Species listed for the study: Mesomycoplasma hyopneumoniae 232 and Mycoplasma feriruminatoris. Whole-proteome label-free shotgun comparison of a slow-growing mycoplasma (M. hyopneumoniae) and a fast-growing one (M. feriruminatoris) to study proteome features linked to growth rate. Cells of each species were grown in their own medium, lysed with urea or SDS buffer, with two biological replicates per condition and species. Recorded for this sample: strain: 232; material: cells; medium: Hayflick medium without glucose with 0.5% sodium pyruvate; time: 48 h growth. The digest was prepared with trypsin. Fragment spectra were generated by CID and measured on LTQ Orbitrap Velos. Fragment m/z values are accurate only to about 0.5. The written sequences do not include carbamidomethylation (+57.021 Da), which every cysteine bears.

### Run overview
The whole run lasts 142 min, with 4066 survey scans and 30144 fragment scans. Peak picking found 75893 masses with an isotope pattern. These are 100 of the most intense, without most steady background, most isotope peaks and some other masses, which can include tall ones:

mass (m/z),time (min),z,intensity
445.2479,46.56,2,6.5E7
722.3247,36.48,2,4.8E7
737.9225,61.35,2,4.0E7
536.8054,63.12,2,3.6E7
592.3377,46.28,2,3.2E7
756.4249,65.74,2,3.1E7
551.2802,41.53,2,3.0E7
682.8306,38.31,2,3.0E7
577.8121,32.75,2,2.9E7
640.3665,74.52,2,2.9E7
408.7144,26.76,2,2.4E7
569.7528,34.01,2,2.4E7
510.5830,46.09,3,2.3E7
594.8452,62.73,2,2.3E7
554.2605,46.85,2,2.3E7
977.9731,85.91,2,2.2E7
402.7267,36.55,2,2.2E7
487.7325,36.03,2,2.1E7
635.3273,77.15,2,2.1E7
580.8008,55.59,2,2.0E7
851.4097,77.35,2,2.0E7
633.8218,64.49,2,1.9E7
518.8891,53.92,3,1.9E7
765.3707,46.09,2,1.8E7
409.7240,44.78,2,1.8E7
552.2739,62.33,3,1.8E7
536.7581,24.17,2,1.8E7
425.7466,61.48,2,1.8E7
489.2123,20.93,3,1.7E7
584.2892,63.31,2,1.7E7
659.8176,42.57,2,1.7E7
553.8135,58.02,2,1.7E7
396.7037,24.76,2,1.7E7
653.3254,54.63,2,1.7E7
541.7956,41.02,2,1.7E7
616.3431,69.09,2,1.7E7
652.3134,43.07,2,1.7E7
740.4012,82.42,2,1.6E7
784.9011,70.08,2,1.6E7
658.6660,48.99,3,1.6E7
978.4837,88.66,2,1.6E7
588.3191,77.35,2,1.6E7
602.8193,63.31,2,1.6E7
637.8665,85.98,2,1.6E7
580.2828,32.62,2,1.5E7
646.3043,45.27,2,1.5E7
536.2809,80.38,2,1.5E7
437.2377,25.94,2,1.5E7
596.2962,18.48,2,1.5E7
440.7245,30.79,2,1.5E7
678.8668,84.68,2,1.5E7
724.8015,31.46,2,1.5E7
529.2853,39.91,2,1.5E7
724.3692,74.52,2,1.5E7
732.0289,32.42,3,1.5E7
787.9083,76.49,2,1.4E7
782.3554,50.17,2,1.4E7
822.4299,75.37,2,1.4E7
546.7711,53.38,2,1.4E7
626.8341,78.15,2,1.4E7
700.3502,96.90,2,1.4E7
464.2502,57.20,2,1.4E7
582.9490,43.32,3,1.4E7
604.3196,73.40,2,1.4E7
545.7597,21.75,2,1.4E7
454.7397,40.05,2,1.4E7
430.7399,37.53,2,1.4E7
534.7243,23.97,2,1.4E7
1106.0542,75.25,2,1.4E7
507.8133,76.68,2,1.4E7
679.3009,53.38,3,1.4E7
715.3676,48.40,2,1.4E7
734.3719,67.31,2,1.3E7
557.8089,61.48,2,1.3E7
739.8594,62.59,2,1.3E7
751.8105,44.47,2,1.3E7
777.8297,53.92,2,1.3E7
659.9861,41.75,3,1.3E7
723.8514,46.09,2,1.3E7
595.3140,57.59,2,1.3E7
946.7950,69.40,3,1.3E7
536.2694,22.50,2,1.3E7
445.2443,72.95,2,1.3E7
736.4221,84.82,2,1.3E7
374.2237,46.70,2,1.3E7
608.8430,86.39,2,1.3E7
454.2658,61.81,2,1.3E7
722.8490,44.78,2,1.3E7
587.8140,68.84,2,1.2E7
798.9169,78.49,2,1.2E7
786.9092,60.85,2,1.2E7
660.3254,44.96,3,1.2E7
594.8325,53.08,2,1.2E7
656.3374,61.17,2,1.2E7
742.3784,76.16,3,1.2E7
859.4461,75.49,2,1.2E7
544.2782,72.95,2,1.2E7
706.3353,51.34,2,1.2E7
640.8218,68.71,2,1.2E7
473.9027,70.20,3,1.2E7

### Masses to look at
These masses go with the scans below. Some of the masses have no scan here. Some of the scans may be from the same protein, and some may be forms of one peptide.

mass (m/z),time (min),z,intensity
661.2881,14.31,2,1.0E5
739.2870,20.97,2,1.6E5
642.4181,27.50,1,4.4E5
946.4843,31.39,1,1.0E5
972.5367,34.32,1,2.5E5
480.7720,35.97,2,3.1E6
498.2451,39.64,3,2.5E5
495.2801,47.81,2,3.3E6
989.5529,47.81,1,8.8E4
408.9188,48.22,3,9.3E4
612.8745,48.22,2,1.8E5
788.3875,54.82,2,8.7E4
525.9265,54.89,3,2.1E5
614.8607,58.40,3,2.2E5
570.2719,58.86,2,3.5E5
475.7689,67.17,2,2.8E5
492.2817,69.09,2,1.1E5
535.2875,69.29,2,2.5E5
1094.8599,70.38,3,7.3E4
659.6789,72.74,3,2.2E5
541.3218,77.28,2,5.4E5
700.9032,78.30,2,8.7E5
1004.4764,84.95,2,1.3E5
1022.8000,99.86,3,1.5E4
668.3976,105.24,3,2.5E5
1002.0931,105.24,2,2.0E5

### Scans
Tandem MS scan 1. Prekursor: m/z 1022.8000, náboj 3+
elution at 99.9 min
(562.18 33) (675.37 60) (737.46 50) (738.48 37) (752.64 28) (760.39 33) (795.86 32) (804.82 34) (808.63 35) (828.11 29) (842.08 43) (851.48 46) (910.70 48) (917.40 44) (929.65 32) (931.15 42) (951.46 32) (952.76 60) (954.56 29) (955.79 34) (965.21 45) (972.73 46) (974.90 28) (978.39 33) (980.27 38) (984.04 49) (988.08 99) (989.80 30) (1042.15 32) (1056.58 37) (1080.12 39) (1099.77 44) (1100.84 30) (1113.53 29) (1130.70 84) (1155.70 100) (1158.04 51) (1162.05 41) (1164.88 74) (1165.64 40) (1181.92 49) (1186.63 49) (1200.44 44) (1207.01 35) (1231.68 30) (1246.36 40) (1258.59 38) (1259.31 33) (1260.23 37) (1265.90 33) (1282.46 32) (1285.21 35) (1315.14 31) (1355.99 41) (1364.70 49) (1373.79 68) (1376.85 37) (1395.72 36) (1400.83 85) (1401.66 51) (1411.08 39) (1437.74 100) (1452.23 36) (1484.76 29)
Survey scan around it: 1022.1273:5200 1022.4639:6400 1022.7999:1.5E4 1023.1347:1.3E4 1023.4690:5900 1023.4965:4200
Interpretation: unknown

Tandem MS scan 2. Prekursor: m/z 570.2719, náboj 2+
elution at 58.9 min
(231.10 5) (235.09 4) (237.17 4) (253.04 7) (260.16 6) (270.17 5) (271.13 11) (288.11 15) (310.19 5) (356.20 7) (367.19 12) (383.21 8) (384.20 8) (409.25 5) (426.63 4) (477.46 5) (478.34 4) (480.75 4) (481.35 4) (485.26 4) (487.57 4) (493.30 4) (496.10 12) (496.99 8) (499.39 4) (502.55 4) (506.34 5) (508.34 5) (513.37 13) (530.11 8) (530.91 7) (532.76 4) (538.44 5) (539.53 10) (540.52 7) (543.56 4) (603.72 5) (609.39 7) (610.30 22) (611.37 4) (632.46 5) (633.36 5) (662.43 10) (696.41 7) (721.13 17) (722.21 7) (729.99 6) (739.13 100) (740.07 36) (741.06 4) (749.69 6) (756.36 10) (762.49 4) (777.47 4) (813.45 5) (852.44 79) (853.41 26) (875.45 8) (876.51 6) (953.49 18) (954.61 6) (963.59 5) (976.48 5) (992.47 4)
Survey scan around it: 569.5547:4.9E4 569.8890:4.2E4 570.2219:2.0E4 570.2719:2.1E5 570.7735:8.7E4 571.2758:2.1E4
Interpretation: WTLENEGYK
How sure: 99%
Also possible: none in contention
Labelled peaks: 260.16 (a2+); 270.17 (b2-H2O+); 271.13 (b2-NH3+); 288.11 (b2+); 310.19 (y2+); 367.19 (y3+); 383.21 (b3-H2O+); 496.10 (y4+); 610.30 (y5+); 611.37 (y5+ M+1); 739.13 (y6+); 740.07 (y6+ M+1); 756.36 (b6-NH3+); 852.44 (y7+); 853.41 (y7+ M+1); 953.49 (y8+); 954.61 (y8+ M+1); 976.48 (b8-NH3+)

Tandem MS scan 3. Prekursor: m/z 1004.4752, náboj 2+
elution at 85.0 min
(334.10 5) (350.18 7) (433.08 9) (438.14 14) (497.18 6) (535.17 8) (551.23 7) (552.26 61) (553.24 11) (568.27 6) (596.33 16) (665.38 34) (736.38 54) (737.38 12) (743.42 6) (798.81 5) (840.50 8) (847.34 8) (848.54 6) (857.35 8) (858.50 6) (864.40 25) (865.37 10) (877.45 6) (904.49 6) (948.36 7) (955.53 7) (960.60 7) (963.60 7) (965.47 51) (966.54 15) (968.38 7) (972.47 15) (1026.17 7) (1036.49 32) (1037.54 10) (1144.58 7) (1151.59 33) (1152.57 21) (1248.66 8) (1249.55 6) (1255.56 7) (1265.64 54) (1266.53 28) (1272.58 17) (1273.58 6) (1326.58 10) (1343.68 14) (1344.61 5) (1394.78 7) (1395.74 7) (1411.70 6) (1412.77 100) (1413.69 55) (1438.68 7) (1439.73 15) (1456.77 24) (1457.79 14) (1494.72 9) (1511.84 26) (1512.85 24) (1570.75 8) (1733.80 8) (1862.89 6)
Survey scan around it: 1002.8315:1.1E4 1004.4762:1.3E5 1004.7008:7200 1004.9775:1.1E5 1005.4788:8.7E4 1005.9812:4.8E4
Interpretation: YDAFVFNDATQAINYQK
How sure: 99%
Also possible: none in contention
Labelled peaks: 350.18 (b3+); 438.14 (y3+); 497.18 (b4+); 535.17 (y4-NH3+); 552.26 (y4+); 553.24 (y4+ M+1); 568.27 (a5+); 596.33 (b5+); 665.38 (y5+); 736.38 (y6+); 737.38 (y6+ M+1); 743.42 (b6+); 840.50 (b7-NH3+); 847.34 (y7-NH3+); 848.54 (y7-NH3+ M+1); 857.35 (b7+); 858.50 (b7+ M+1); 864.40 (y7+); 865.37 (y7+ M+1); 948.36 (y8-NH3+); 955.53 (b8-NH3+); 965.47 (y8+); 966.54 (y8+ M+1); 972.47 (b8+); 1036.49 (y9+); 1037.54 (y9+ M+1); 1144.58 (b10+); 1151.59 (y10+); 1152.57 (y10+ M+1); 1248.66 (y11-NH3+); 1249.55 (y11-NH3+ M+1); 1255.56 (b11-NH3+); 1265.64 (y11+); 1266.53 (y11+ M+1); 1272.58 (b11+); 1273.58 (b11+ M+1); 1326.58 (b12-NH3+); 1343.68 (b12+); 1344.61 (b12+ M+1); 1394.78 (y12-H2O+); 1412.77 (y12+); 1413.69 (y12+ M+1); 1438.68 (b13-H2O+); 1439.73 (b13-NH3+); 1456.77 (b13+); 1457.79 (b13+ M+1); 1494.72 (y13-NH3+); 1511.84 (y13+); 1512.85 (y13+ M+1); 1570.75 (b14+); 1733.80 (b15+)

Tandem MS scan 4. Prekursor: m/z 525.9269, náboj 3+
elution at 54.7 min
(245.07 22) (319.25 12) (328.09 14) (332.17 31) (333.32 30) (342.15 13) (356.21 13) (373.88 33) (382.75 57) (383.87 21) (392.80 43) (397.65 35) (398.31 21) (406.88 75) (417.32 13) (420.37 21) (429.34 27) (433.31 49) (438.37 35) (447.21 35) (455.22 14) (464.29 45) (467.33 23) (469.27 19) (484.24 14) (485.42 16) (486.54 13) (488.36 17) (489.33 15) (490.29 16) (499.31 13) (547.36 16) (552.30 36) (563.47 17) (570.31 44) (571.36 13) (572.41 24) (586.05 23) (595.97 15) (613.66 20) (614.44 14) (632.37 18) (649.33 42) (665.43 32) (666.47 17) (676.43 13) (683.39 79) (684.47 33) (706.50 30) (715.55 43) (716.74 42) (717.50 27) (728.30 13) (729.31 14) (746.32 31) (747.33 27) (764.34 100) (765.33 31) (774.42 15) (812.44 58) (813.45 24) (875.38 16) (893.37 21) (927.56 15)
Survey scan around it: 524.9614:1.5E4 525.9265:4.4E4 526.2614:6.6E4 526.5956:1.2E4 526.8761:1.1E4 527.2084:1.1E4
Interpretation: AHFLTLEDESTGQK
How sure: 99%
Also possible: none in contention
Labelled peaks: 328.09 (a3+); 332.17 (y3+); 356.21 (b3+); 382.75 (y7++); 406.88 (b7++); 433.31 (y4+); 447.21 (y8++); 455.22 (b8-H2O++); 464.29 (b8++); 469.27 (b4+); 552.30 (b5-H2O+); 563.47 (b10-H2O++); 570.31 (b5+); 571.36 (b5+ M+1); 572.41 (b10++); 649.33 (y6+); 665.43 (b6-H2O+); 666.47 (b6-H2O+ M+1); 683.39 (b6+); 715.55 (b13++); 764.34 (y7+); 765.33 (y7+ M+1); 812.44 (b7+); 813.45 (b7+ M+1); 893.37 (y8+); 927.56 (b8+)

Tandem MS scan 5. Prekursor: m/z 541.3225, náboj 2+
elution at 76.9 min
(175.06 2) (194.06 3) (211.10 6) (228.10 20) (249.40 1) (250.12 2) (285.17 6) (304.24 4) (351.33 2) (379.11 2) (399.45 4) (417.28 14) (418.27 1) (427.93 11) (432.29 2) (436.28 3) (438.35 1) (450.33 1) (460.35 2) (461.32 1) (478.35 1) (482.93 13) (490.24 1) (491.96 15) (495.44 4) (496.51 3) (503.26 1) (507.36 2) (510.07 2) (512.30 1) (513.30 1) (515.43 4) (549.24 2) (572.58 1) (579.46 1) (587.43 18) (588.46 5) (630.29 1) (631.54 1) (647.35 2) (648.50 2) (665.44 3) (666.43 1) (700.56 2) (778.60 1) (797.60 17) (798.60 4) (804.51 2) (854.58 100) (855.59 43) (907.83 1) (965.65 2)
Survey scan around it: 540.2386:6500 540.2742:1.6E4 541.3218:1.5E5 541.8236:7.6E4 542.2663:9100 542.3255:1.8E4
Interpretation: VQGPLGILER
How sure: 99%
Also possible: none in contention
Labelled peaks: 211.10 (b2-NH3+); 228.10 (b2+); 285.17 (b3+); 304.24 (y2+); 417.28 (y3+); 418.27 (y3+ M+1); 427.93 (y8++); 482.93 (y9-H2O++); 491.96 (y9++); 495.44 (b5+); 587.43 (y5+); 588.46 (y5+ M+1); 665.44 (b7+); 666.43 (b7+ M+1); 700.56 (y6+); 797.60 (y7+); 798.60 (y7+ M+1); 854.58 (y8+); 855.59 (y8+ M+1)

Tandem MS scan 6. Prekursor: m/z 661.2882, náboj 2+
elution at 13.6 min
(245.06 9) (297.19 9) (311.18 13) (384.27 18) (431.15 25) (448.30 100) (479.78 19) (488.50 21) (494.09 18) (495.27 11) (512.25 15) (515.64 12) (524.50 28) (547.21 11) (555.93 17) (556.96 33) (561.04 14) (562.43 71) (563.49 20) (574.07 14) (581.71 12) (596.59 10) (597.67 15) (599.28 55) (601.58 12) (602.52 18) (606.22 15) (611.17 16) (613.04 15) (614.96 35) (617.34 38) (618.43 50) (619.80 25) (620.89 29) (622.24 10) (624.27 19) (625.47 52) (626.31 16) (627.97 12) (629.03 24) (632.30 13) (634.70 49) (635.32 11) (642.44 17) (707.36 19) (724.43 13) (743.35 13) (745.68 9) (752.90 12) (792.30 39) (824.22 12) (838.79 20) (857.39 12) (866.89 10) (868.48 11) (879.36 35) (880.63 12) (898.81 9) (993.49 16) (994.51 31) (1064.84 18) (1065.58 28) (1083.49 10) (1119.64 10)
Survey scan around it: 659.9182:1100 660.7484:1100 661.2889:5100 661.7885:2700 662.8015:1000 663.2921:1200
Interpretation: unidentified

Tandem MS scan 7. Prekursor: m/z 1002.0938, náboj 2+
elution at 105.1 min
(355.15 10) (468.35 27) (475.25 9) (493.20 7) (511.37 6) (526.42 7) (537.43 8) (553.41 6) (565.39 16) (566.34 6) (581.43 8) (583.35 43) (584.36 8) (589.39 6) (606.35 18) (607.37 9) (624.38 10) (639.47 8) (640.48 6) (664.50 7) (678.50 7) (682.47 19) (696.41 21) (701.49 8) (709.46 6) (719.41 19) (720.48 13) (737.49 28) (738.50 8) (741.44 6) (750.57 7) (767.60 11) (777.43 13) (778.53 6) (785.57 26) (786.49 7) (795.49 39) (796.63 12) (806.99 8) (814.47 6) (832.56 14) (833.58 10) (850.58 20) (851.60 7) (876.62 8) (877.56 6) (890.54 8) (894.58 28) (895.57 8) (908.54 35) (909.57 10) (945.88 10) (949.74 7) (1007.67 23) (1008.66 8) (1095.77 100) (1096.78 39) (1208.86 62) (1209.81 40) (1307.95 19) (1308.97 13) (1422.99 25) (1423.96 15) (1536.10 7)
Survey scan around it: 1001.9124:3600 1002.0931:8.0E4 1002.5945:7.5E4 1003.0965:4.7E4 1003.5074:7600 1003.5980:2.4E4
Interpretation: IPQELDVLVPNPTTILIK
How sure: 99%
Also possible: none in contention
Labelled peaks: 468.35 (b4+); 553.41 (a5+); 581.43 (b5+); 678.50 (b6-H2O+); 696.41 (b6+); 767.60 (y7-H2O+ or a7+); 777.43 (b7-H2O+); 785.57 (y7+); 786.49 (y7+ M+1); 795.49 (b7+); 796.63 (b7+ M+1); 890.54 (b8-H2O+); 908.54 (b8+); 909.57 (b8+ M+1); 945.88 (y17++); 1007.67 (b9+); 1008.66 (b9+ M+1); 1095.77 (y10+); 1096.78 (y10+ M+1); 1208.86 (y11+); 1209.81 (y11+ M+1); 1307.95 (y12+); 1308.97 (y12+ M+1); 1422.99 (y13+); 1423.96 (y13+ M+1); 1536.10 (y14+)

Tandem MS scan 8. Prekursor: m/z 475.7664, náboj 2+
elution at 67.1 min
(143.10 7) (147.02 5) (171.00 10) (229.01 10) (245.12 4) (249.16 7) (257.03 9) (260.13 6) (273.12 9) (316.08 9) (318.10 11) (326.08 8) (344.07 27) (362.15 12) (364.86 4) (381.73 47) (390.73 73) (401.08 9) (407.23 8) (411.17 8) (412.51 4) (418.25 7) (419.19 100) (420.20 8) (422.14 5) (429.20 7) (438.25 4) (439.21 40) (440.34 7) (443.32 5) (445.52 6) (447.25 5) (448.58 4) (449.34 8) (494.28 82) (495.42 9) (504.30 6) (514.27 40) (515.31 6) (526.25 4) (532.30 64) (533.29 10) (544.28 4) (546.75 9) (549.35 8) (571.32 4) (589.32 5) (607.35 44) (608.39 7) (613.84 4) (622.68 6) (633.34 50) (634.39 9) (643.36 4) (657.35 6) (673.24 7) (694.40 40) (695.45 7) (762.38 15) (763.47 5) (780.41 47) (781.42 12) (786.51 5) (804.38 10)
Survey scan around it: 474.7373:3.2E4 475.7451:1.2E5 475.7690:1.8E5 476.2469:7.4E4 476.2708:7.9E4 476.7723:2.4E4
Interpretation: GLFTLGNTK
How sure: 90%
Also possible: none in contention
Labelled peaks: 143.10 (a2+); 147.02 (y1+); 171.00 (b2+); 318.10 (b3+); 344.07 (y3-H2O+); 362.15 (y3+); 390.73 (y7++); 419.19 (y4+); 420.20 (y4+ M+1); 447.25 (y8++); 504.30 (a5+); 514.27 (b5-H2O+); 532.30 (y5+); 533.29 (y5+ M+1); 571.32 (b6-H2O+); 589.32 (b6+); 633.34 (y6+); 634.39 (y6+ M+1); 762.38 (y7-H2O+); 763.47 (y7-H2O+ M+1); 780.41 (y7+); 781.42 (y7+ M+1); 804.38 (b8+)

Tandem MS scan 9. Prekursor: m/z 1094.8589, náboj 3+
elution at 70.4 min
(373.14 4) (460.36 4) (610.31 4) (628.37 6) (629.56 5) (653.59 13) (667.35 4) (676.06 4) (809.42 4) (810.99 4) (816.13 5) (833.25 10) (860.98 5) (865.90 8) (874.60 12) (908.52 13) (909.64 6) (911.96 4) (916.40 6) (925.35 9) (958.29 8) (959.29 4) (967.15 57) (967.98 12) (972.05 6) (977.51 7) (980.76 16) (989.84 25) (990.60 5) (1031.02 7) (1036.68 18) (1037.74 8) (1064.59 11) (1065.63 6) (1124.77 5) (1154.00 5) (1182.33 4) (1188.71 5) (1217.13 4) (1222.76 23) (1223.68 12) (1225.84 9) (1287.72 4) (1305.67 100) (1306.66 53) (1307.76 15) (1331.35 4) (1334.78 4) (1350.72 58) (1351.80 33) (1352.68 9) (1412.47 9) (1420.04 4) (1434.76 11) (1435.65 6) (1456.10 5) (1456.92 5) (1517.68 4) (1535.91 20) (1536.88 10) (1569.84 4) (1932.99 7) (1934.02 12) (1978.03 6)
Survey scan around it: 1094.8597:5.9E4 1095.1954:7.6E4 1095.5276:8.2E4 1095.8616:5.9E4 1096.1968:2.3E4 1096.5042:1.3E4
Interpretation: no confident match

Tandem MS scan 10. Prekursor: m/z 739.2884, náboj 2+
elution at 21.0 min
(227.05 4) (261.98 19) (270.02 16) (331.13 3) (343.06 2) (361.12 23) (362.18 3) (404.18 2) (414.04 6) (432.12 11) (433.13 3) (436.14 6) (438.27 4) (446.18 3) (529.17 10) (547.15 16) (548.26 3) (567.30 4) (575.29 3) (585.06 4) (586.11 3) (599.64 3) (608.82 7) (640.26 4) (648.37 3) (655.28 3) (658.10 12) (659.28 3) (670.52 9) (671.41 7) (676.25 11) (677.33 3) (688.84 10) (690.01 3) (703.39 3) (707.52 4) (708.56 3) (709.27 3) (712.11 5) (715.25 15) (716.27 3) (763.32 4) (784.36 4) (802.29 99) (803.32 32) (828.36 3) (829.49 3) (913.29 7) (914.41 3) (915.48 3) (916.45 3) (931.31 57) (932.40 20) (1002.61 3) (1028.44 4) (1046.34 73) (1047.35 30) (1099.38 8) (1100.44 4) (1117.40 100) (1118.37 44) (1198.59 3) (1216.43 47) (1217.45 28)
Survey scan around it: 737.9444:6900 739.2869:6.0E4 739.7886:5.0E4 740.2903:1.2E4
Interpretation: unassigned

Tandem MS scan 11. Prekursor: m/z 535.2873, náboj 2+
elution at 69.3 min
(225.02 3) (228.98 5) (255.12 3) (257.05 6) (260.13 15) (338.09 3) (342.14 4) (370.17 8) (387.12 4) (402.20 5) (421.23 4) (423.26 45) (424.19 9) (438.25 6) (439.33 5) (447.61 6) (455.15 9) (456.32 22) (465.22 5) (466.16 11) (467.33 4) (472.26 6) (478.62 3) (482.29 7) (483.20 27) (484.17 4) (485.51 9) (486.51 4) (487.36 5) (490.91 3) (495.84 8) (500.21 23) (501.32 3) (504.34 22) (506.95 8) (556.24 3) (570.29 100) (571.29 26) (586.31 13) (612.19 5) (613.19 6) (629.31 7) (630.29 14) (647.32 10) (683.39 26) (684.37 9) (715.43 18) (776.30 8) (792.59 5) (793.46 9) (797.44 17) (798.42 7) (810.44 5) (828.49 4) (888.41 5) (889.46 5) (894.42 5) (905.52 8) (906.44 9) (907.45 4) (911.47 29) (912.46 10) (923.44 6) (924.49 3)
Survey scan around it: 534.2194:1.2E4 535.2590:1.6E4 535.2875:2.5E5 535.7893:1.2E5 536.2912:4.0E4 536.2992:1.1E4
Interpretation: GTNNIFYLK
How sure: 99%
Also possible: none in contention
Labelled peaks: 255.12 (b3-H2O+); 260.13 (y2+); 342.14 (y5++); 370.17 (b4-NH3+); 387.12 (b4+); 423.26 (y3+); 424.19 (y3+ M+1); 456.32 (y7++); 472.26 (a5+); 482.29 (b5-H2O+); 483.20 (b5-NH3+); 484.17 (b5-NH3+ M+1); 500.21 (b5+); 501.32 (b5+ M+1); 506.95 (y8++); 570.29 (y4+); 571.29 (y4+ M+1); 629.31 (b6-H2O+); 630.29 (b6-NH3+); 647.32 (b6+); 683.39 (y5+); 684.37 (y5+ M+1); 797.44 (y6+); 798.42 (y6+ M+1); 810.44 (b7+); 894.42 (y7-NH3+); 905.52 (b8-H2O+); 906.44 (b8-NH3+); 907.45 (b8-NH3+ M+1); 911.47 (y7+); 912.46 (y7+ M+1); 923.44 (b8+); 924.49 (b8+ M+1)

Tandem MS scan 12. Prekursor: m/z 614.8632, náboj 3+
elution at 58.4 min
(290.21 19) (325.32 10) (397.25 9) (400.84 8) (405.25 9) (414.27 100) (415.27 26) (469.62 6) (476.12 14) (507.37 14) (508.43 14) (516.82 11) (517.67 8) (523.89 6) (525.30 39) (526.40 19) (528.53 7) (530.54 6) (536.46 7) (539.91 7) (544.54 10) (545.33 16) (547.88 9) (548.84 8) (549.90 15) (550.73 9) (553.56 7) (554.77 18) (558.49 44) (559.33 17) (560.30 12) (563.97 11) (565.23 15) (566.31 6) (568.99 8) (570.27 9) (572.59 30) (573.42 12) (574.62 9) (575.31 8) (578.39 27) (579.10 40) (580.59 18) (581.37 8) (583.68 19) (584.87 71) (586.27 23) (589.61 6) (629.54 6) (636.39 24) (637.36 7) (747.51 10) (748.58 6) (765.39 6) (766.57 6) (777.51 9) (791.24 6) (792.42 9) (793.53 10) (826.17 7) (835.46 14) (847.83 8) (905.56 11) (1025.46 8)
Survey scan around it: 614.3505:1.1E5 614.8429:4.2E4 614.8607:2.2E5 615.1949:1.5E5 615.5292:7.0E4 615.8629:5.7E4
Interpretation: no peptide assigned

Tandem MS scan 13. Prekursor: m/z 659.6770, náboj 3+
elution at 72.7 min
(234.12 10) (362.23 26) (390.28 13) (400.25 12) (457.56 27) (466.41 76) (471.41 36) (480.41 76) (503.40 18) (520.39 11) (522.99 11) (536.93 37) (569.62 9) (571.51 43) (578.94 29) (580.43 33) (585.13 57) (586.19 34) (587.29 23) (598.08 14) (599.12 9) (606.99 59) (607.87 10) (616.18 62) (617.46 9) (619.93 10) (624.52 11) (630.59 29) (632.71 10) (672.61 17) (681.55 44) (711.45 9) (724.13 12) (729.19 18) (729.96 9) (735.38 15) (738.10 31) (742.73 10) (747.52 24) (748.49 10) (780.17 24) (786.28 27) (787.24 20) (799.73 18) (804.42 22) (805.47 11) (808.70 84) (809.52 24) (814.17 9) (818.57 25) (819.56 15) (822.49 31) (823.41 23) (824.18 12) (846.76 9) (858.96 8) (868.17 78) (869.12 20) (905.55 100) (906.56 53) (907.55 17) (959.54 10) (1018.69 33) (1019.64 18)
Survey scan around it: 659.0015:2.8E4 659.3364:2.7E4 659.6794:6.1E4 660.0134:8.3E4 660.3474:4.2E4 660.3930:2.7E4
Interpretation: (pyro)-QLHGTTNSHLSAMIIGVSK
How sure: 99%
Also possible: none in contention
Labelled peaks: 234.12 (y2+); 362.23 (b3+); 390.28 (y4+); 471.41 (b9-H2O++); 480.41 (b9++); 503.40 (y5+); 520.39 (b5+ or y15+++); 536.93 (b10++); 571.51 (b11-H2O++); 580.43 (b11++); 585.13 (y17+++); 606.99 (b12-H2O++); 616.18 (b12++); 681.55 (b13++); 735.38 (b7+); 738.10 (b14++); 747.52 (y7+); 748.49 (y7+ M+1); 780.17 (y15++); 804.42 (b8-H2O+); 805.47 (b8-H2O+ M+1); 808.70 (y16++); 818.57 (y8+); 819.56 (y8+ M+1); 822.49 (b8+); 905.55 (y9+); 906.56 (y9+ M+1); 959.54 (b9+); 1018.69 (y10+); 1019.64 (y10+ M+1)

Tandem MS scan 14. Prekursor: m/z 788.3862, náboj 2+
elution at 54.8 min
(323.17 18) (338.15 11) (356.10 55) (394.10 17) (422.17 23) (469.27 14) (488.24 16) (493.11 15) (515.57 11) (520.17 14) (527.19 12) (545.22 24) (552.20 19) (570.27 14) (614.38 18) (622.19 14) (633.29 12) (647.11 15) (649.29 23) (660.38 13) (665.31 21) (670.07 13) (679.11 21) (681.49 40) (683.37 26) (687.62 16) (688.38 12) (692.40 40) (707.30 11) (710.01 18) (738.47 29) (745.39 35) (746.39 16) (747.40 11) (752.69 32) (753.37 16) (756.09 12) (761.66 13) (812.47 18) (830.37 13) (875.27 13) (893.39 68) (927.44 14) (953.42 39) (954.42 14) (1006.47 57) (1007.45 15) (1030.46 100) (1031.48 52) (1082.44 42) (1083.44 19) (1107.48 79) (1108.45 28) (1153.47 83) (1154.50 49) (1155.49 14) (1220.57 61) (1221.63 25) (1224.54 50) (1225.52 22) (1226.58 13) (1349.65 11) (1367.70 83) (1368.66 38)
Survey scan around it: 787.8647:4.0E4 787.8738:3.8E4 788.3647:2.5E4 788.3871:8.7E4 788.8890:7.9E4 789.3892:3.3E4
The same neutral mass as scan 4, in a different charge state and at about the same time. Recurring here: scan 4's b3+, b4+, b5+, b6+, b7+, b8+, y6+ and y8+.
Interpretation: AHFLTLEDESTGQK
How sure: 99%
Also possible: none in contention
Labelled peaks: 338.15 (b3-H2O+); 356.10 (b3+); 469.27 (b4+); 520.17 (y5+); 552.20 (b5-H2O+); 570.27 (b5+); 649.29 (y6+); 665.31 (b6-H2O+); 683.37 (b6+); 812.47 (b7+); 893.39 (y8+); 927.44 (b8+); 1006.47 (y9+); 1007.45 (y9+ M+1); 1107.48 (y10+); 1108.45 (y10+ M+1); 1220.57 (y11+); 1221.63 (y11+ M+1); 1349.65 (y12-H2O+); 1367.70 (y12+); 1368.66 (y12+ M+1)

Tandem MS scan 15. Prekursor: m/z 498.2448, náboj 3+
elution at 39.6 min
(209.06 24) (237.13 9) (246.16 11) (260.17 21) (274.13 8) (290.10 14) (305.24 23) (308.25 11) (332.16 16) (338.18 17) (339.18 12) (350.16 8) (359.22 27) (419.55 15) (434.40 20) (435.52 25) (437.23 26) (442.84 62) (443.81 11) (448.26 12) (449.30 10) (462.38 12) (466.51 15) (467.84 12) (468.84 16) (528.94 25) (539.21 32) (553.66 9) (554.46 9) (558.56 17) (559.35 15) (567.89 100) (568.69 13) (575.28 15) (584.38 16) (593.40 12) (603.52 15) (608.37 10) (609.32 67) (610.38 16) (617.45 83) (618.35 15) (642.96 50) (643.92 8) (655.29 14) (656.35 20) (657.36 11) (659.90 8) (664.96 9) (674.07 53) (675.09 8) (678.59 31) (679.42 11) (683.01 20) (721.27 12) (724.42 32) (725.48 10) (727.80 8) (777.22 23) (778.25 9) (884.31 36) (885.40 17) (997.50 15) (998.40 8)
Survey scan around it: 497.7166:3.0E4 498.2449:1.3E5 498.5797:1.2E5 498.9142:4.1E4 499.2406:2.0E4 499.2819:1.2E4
Interpretation: unidentified

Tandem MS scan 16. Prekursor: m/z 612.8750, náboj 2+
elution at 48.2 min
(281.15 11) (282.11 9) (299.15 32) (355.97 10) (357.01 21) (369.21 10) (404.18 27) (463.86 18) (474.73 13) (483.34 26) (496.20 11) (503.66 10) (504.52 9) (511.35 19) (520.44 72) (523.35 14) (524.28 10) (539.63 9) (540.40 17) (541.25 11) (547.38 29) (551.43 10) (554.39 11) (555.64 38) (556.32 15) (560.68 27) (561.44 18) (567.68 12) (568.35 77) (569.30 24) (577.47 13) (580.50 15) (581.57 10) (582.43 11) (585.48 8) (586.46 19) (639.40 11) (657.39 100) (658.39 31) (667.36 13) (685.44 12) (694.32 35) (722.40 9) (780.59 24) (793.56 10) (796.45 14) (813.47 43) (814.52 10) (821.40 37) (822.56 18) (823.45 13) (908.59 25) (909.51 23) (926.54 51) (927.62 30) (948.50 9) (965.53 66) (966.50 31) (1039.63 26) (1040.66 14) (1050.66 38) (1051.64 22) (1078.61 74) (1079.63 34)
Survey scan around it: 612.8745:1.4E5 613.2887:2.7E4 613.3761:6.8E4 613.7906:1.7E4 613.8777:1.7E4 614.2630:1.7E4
Interpretation: NALLRPGVSGIK
How sure: 99%
Also possible: none in contention
Labelled peaks: 281.15 (b3-H2O+); 299.15 (b3+); 404.18 (y4+); 463.86 (y9++); 520.44 (y10++); 568.35 (b5+); 569.30 (b5+ M+1); 639.40 (y7-H2O+); 657.39 (y7+); 658.39 (y7+ M+1); 722.40 (b7+); 796.45 (y8-NH3+); 813.47 (y8+); 814.52 (y8+ M+1); 821.40 (b8+); 822.56 (b8+ M+1); 908.59 (b9+ or y9-H2O+); 926.54 (y9+); 927.62 (y9+ M+1); 948.50 (b10-NH3+); 965.53 (b10+); 966.50 (b10+ M+1); 1039.63 (y10+); 1040.66 (y10+ M+1); 1078.61 (b11+); 1079.63 (b11+ M+1)

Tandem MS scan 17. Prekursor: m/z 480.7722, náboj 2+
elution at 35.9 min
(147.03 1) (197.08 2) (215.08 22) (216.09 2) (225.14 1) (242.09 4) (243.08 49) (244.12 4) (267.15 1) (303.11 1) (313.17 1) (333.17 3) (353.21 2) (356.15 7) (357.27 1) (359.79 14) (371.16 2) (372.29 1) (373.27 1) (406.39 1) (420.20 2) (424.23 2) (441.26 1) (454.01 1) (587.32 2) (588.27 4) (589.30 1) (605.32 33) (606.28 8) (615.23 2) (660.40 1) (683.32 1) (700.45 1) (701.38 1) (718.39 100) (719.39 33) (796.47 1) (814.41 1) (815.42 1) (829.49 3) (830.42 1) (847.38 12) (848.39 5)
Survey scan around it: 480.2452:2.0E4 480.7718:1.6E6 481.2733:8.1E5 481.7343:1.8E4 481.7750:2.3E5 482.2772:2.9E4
Interpretation: IEIQGSSVK
How sure: 99%
Also possible: none in contention
Labelled peaks: 215.08 (a2+); 243.08 (b2+); 333.17 (y3+); 356.15 (b3+); 357.27 (b3+ M+1); 359.79 (y7++); 424.23 (y8++); 587.32 (y6-H2O+); 588.27 (y6-NH3+); 589.30 (y6-NH3+ M+1); 605.32 (y6+); 606.28 (y6+ M+1); 718.39 (y7+); 719.39 (y7+ M+1); 829.49 (y8-H2O+); 847.38 (y8+); 848.39 (y8+ M+1)

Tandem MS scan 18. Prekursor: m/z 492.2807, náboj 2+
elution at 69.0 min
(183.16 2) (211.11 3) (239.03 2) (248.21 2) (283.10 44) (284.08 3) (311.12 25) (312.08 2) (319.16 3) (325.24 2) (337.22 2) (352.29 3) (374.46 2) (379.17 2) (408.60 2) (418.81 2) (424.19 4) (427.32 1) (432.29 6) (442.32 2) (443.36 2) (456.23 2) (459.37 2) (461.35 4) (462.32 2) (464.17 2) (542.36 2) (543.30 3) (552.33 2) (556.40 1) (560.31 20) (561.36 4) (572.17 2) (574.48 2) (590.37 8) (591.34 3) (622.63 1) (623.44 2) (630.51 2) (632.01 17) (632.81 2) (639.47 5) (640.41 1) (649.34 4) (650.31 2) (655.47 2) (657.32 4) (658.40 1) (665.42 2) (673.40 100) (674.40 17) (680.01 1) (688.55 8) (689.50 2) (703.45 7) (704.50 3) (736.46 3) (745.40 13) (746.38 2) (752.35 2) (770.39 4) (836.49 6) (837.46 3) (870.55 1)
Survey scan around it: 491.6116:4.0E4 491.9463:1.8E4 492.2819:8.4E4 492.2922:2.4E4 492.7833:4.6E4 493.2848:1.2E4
Interpretation: FYIQLATK
How sure: 99%
Also possible: none in contention
Labelled peaks: 248.21 (y2+); 283.10 (a2+); 311.12 (b2+); 319.16 (y3+); 424.19 (b3+); 432.29 (y4+); 542.36 (y5-H2O+); 543.30 (y5-NH3+); 560.31 (y5+); 561.36 (y5+ M+1); 655.47 (y6-H2O+); 665.42 (b5+); 673.40 (y6+); 674.40 (y6+ M+1); 736.46 (b6+); 836.49 (y7+); 837.46 (b7+)

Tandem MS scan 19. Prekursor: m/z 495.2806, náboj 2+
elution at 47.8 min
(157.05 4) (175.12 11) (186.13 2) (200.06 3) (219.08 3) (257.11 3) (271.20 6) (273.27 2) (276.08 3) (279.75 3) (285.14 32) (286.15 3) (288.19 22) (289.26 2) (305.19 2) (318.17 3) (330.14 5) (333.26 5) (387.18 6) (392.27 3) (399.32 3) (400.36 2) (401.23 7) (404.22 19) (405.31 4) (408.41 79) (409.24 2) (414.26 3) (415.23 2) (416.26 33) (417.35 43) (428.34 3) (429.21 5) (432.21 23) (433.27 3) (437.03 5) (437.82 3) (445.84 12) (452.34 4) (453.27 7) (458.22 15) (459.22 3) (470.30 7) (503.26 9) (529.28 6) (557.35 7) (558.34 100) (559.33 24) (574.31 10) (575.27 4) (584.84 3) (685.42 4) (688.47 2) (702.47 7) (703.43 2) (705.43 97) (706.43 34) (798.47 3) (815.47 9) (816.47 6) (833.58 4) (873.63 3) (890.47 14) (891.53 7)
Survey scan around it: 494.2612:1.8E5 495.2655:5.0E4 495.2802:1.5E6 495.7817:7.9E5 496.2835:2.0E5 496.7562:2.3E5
Interpretation: VGQFAAQIR
How sure: 99%
Also possible: none in contention
Labelled peaks: 157.05 (b2+); 175.12 (y1+); 257.11 (a3+); 271.20 (y2-NH3+); 285.14 (b3+); 288.19 (y2+); 399.32 (y3-NH3+); 404.22 (a4+); 414.26 (b4-H2O+); 416.26 (y3+); 417.35 (y7++); 432.21 (b4+); 433.27 (b4+ M+1); 445.84 (y8++); 470.30 (y4-NH3+); 503.26 (b5+); 557.35 (b6-NH3+); 558.34 (y5+); 559.33 (y5+ M+1); 574.31 (b6+); 575.27 (b6+ M+1); 685.42 (b7-NH3+); 688.47 (y6-NH3+); 702.47 (b7+); 703.43 (b7+ M+1); 705.43 (y6+); 706.43 (y6+ M+1); 798.47 (b8-NH3+); 815.47 (b8+); 890.47 (y8+); 891.53 (y8+ M+1)

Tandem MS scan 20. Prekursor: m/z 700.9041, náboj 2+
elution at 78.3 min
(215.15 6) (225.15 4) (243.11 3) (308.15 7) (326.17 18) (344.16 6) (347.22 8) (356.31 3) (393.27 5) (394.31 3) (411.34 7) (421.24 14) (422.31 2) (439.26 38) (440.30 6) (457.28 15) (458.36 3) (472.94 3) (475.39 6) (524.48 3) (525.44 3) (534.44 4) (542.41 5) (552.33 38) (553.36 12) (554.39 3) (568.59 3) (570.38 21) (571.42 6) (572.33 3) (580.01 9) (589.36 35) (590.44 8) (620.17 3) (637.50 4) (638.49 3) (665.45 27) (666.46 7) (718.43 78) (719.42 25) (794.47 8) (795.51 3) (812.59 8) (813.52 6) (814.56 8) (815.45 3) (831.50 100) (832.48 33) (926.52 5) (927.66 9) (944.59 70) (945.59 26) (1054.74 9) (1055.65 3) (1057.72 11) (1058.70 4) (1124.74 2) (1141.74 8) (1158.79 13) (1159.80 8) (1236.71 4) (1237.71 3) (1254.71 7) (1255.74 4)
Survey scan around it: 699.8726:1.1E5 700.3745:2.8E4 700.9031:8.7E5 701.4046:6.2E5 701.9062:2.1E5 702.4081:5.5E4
Interpretation: EITILLENQSLK
How sure: 99%
Also possible: none in contention
Labelled peaks: 215.15 (a2+); 225.15 (b2-H2O+); 243.11 (b2+); 326.17 (b3-H2O+); 344.16 (b3+); 347.22 (y3+); 439.26 (b4-H2O+); 457.28 (b4+); 472.94 (y8++); 475.39 (y4+); 542.41 (a5+); 552.33 (b5-H2O+); 553.36 (b5-H2O+ M+1); 570.38 (b5+); 580.01 (y10++); 589.36 (y5+); 590.44 (y5+ M+1); 665.45 (b6-H2O+); 666.46 (b6-H2O+ M+1); 718.43 (y6+); 719.42 (y6+ M+1); 794.47 (b7-H2O+); 795.51 (b7-H2O+ M+1); 812.59 (b7+); 814.56 (y7-NH3+); 815.45 (y7-NH3+ M+1); 831.50 (y7+); 832.48 (y7+ M+1); 927.66 (y8-NH3+); 944.59 (y8+); 945.59 (y8+ M+1); 1054.74 (b9+); 1055.65 (b9+ M+1); 1057.72 (y9+); 1058.70 (y9+ M+1); 1124.74 (b10-NH3+); 1158.79 (y10+); 1159.80 (y10+ M+1); 1236.71 (b11-H2O+); 1254.71 (b11+); 1255.74 (b11+ M+1)

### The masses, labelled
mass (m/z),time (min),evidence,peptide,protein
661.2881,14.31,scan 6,unknown,-
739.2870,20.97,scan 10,unknown,-
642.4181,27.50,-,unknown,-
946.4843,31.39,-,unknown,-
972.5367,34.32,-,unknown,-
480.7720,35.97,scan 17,IEIQGSSVK,rpl6
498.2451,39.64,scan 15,unknown,-
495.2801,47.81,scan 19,VGQFAAQIR,rpl6
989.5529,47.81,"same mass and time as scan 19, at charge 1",VGQFAAQIR,rpl6
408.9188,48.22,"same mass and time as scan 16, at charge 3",NALLRPGVSGIK,mhp165
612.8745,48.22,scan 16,NALLRPGVSGIK,mhp165
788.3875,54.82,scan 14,AHFLTLEDESTGQK,mhp165
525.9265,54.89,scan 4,AHFLTLEDESTGQK,mhp165
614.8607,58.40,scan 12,unknown,-
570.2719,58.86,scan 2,WTLENEGYK,mhp165
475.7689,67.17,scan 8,GLFTLGNTK,mhp165
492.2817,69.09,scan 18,FYIQLATK,mhp165
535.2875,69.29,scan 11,GTNNIFYLK,mhp165
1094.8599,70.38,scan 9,unknown,-
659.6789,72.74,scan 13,(pyro)-QLHGTTNSHLSAMIIGVSK,rpl6
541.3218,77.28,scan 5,VQGPLGILER,rpl6
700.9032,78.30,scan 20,EITILLENQSLK,rpl6
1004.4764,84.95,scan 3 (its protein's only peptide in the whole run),YDAFVFNDATQAINYQK,nifS (rests on one peptide)
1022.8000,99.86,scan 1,unknown,-
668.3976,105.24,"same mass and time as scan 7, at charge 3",IPQELDVLVPNPTTILIK,rpl6
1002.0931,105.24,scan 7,IPQELDVLVPNPTTILIK,rpl6

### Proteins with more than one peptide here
- Scans 2, 4, 8, 11, 14, 16 and 18: 6 peptides of PDxFFG protein (mhp165, Q601N7, Mesomycoplasma hyopneumoniae). These scans cover residues 1919-1949, 1958-1966, 1980-1991 and 2007-2015 of its 2047 residues.
- Scans 5, 7, 13, 17, 19 and 20: 6 peptides of 50S ribosomal protein L6 (rpl6, Q601J9, Mesomycoplasma hyopneumoniae). These scans cover residues 17-35, 40-51, 63-81, 117-134 and 141-149 of its 179 residues.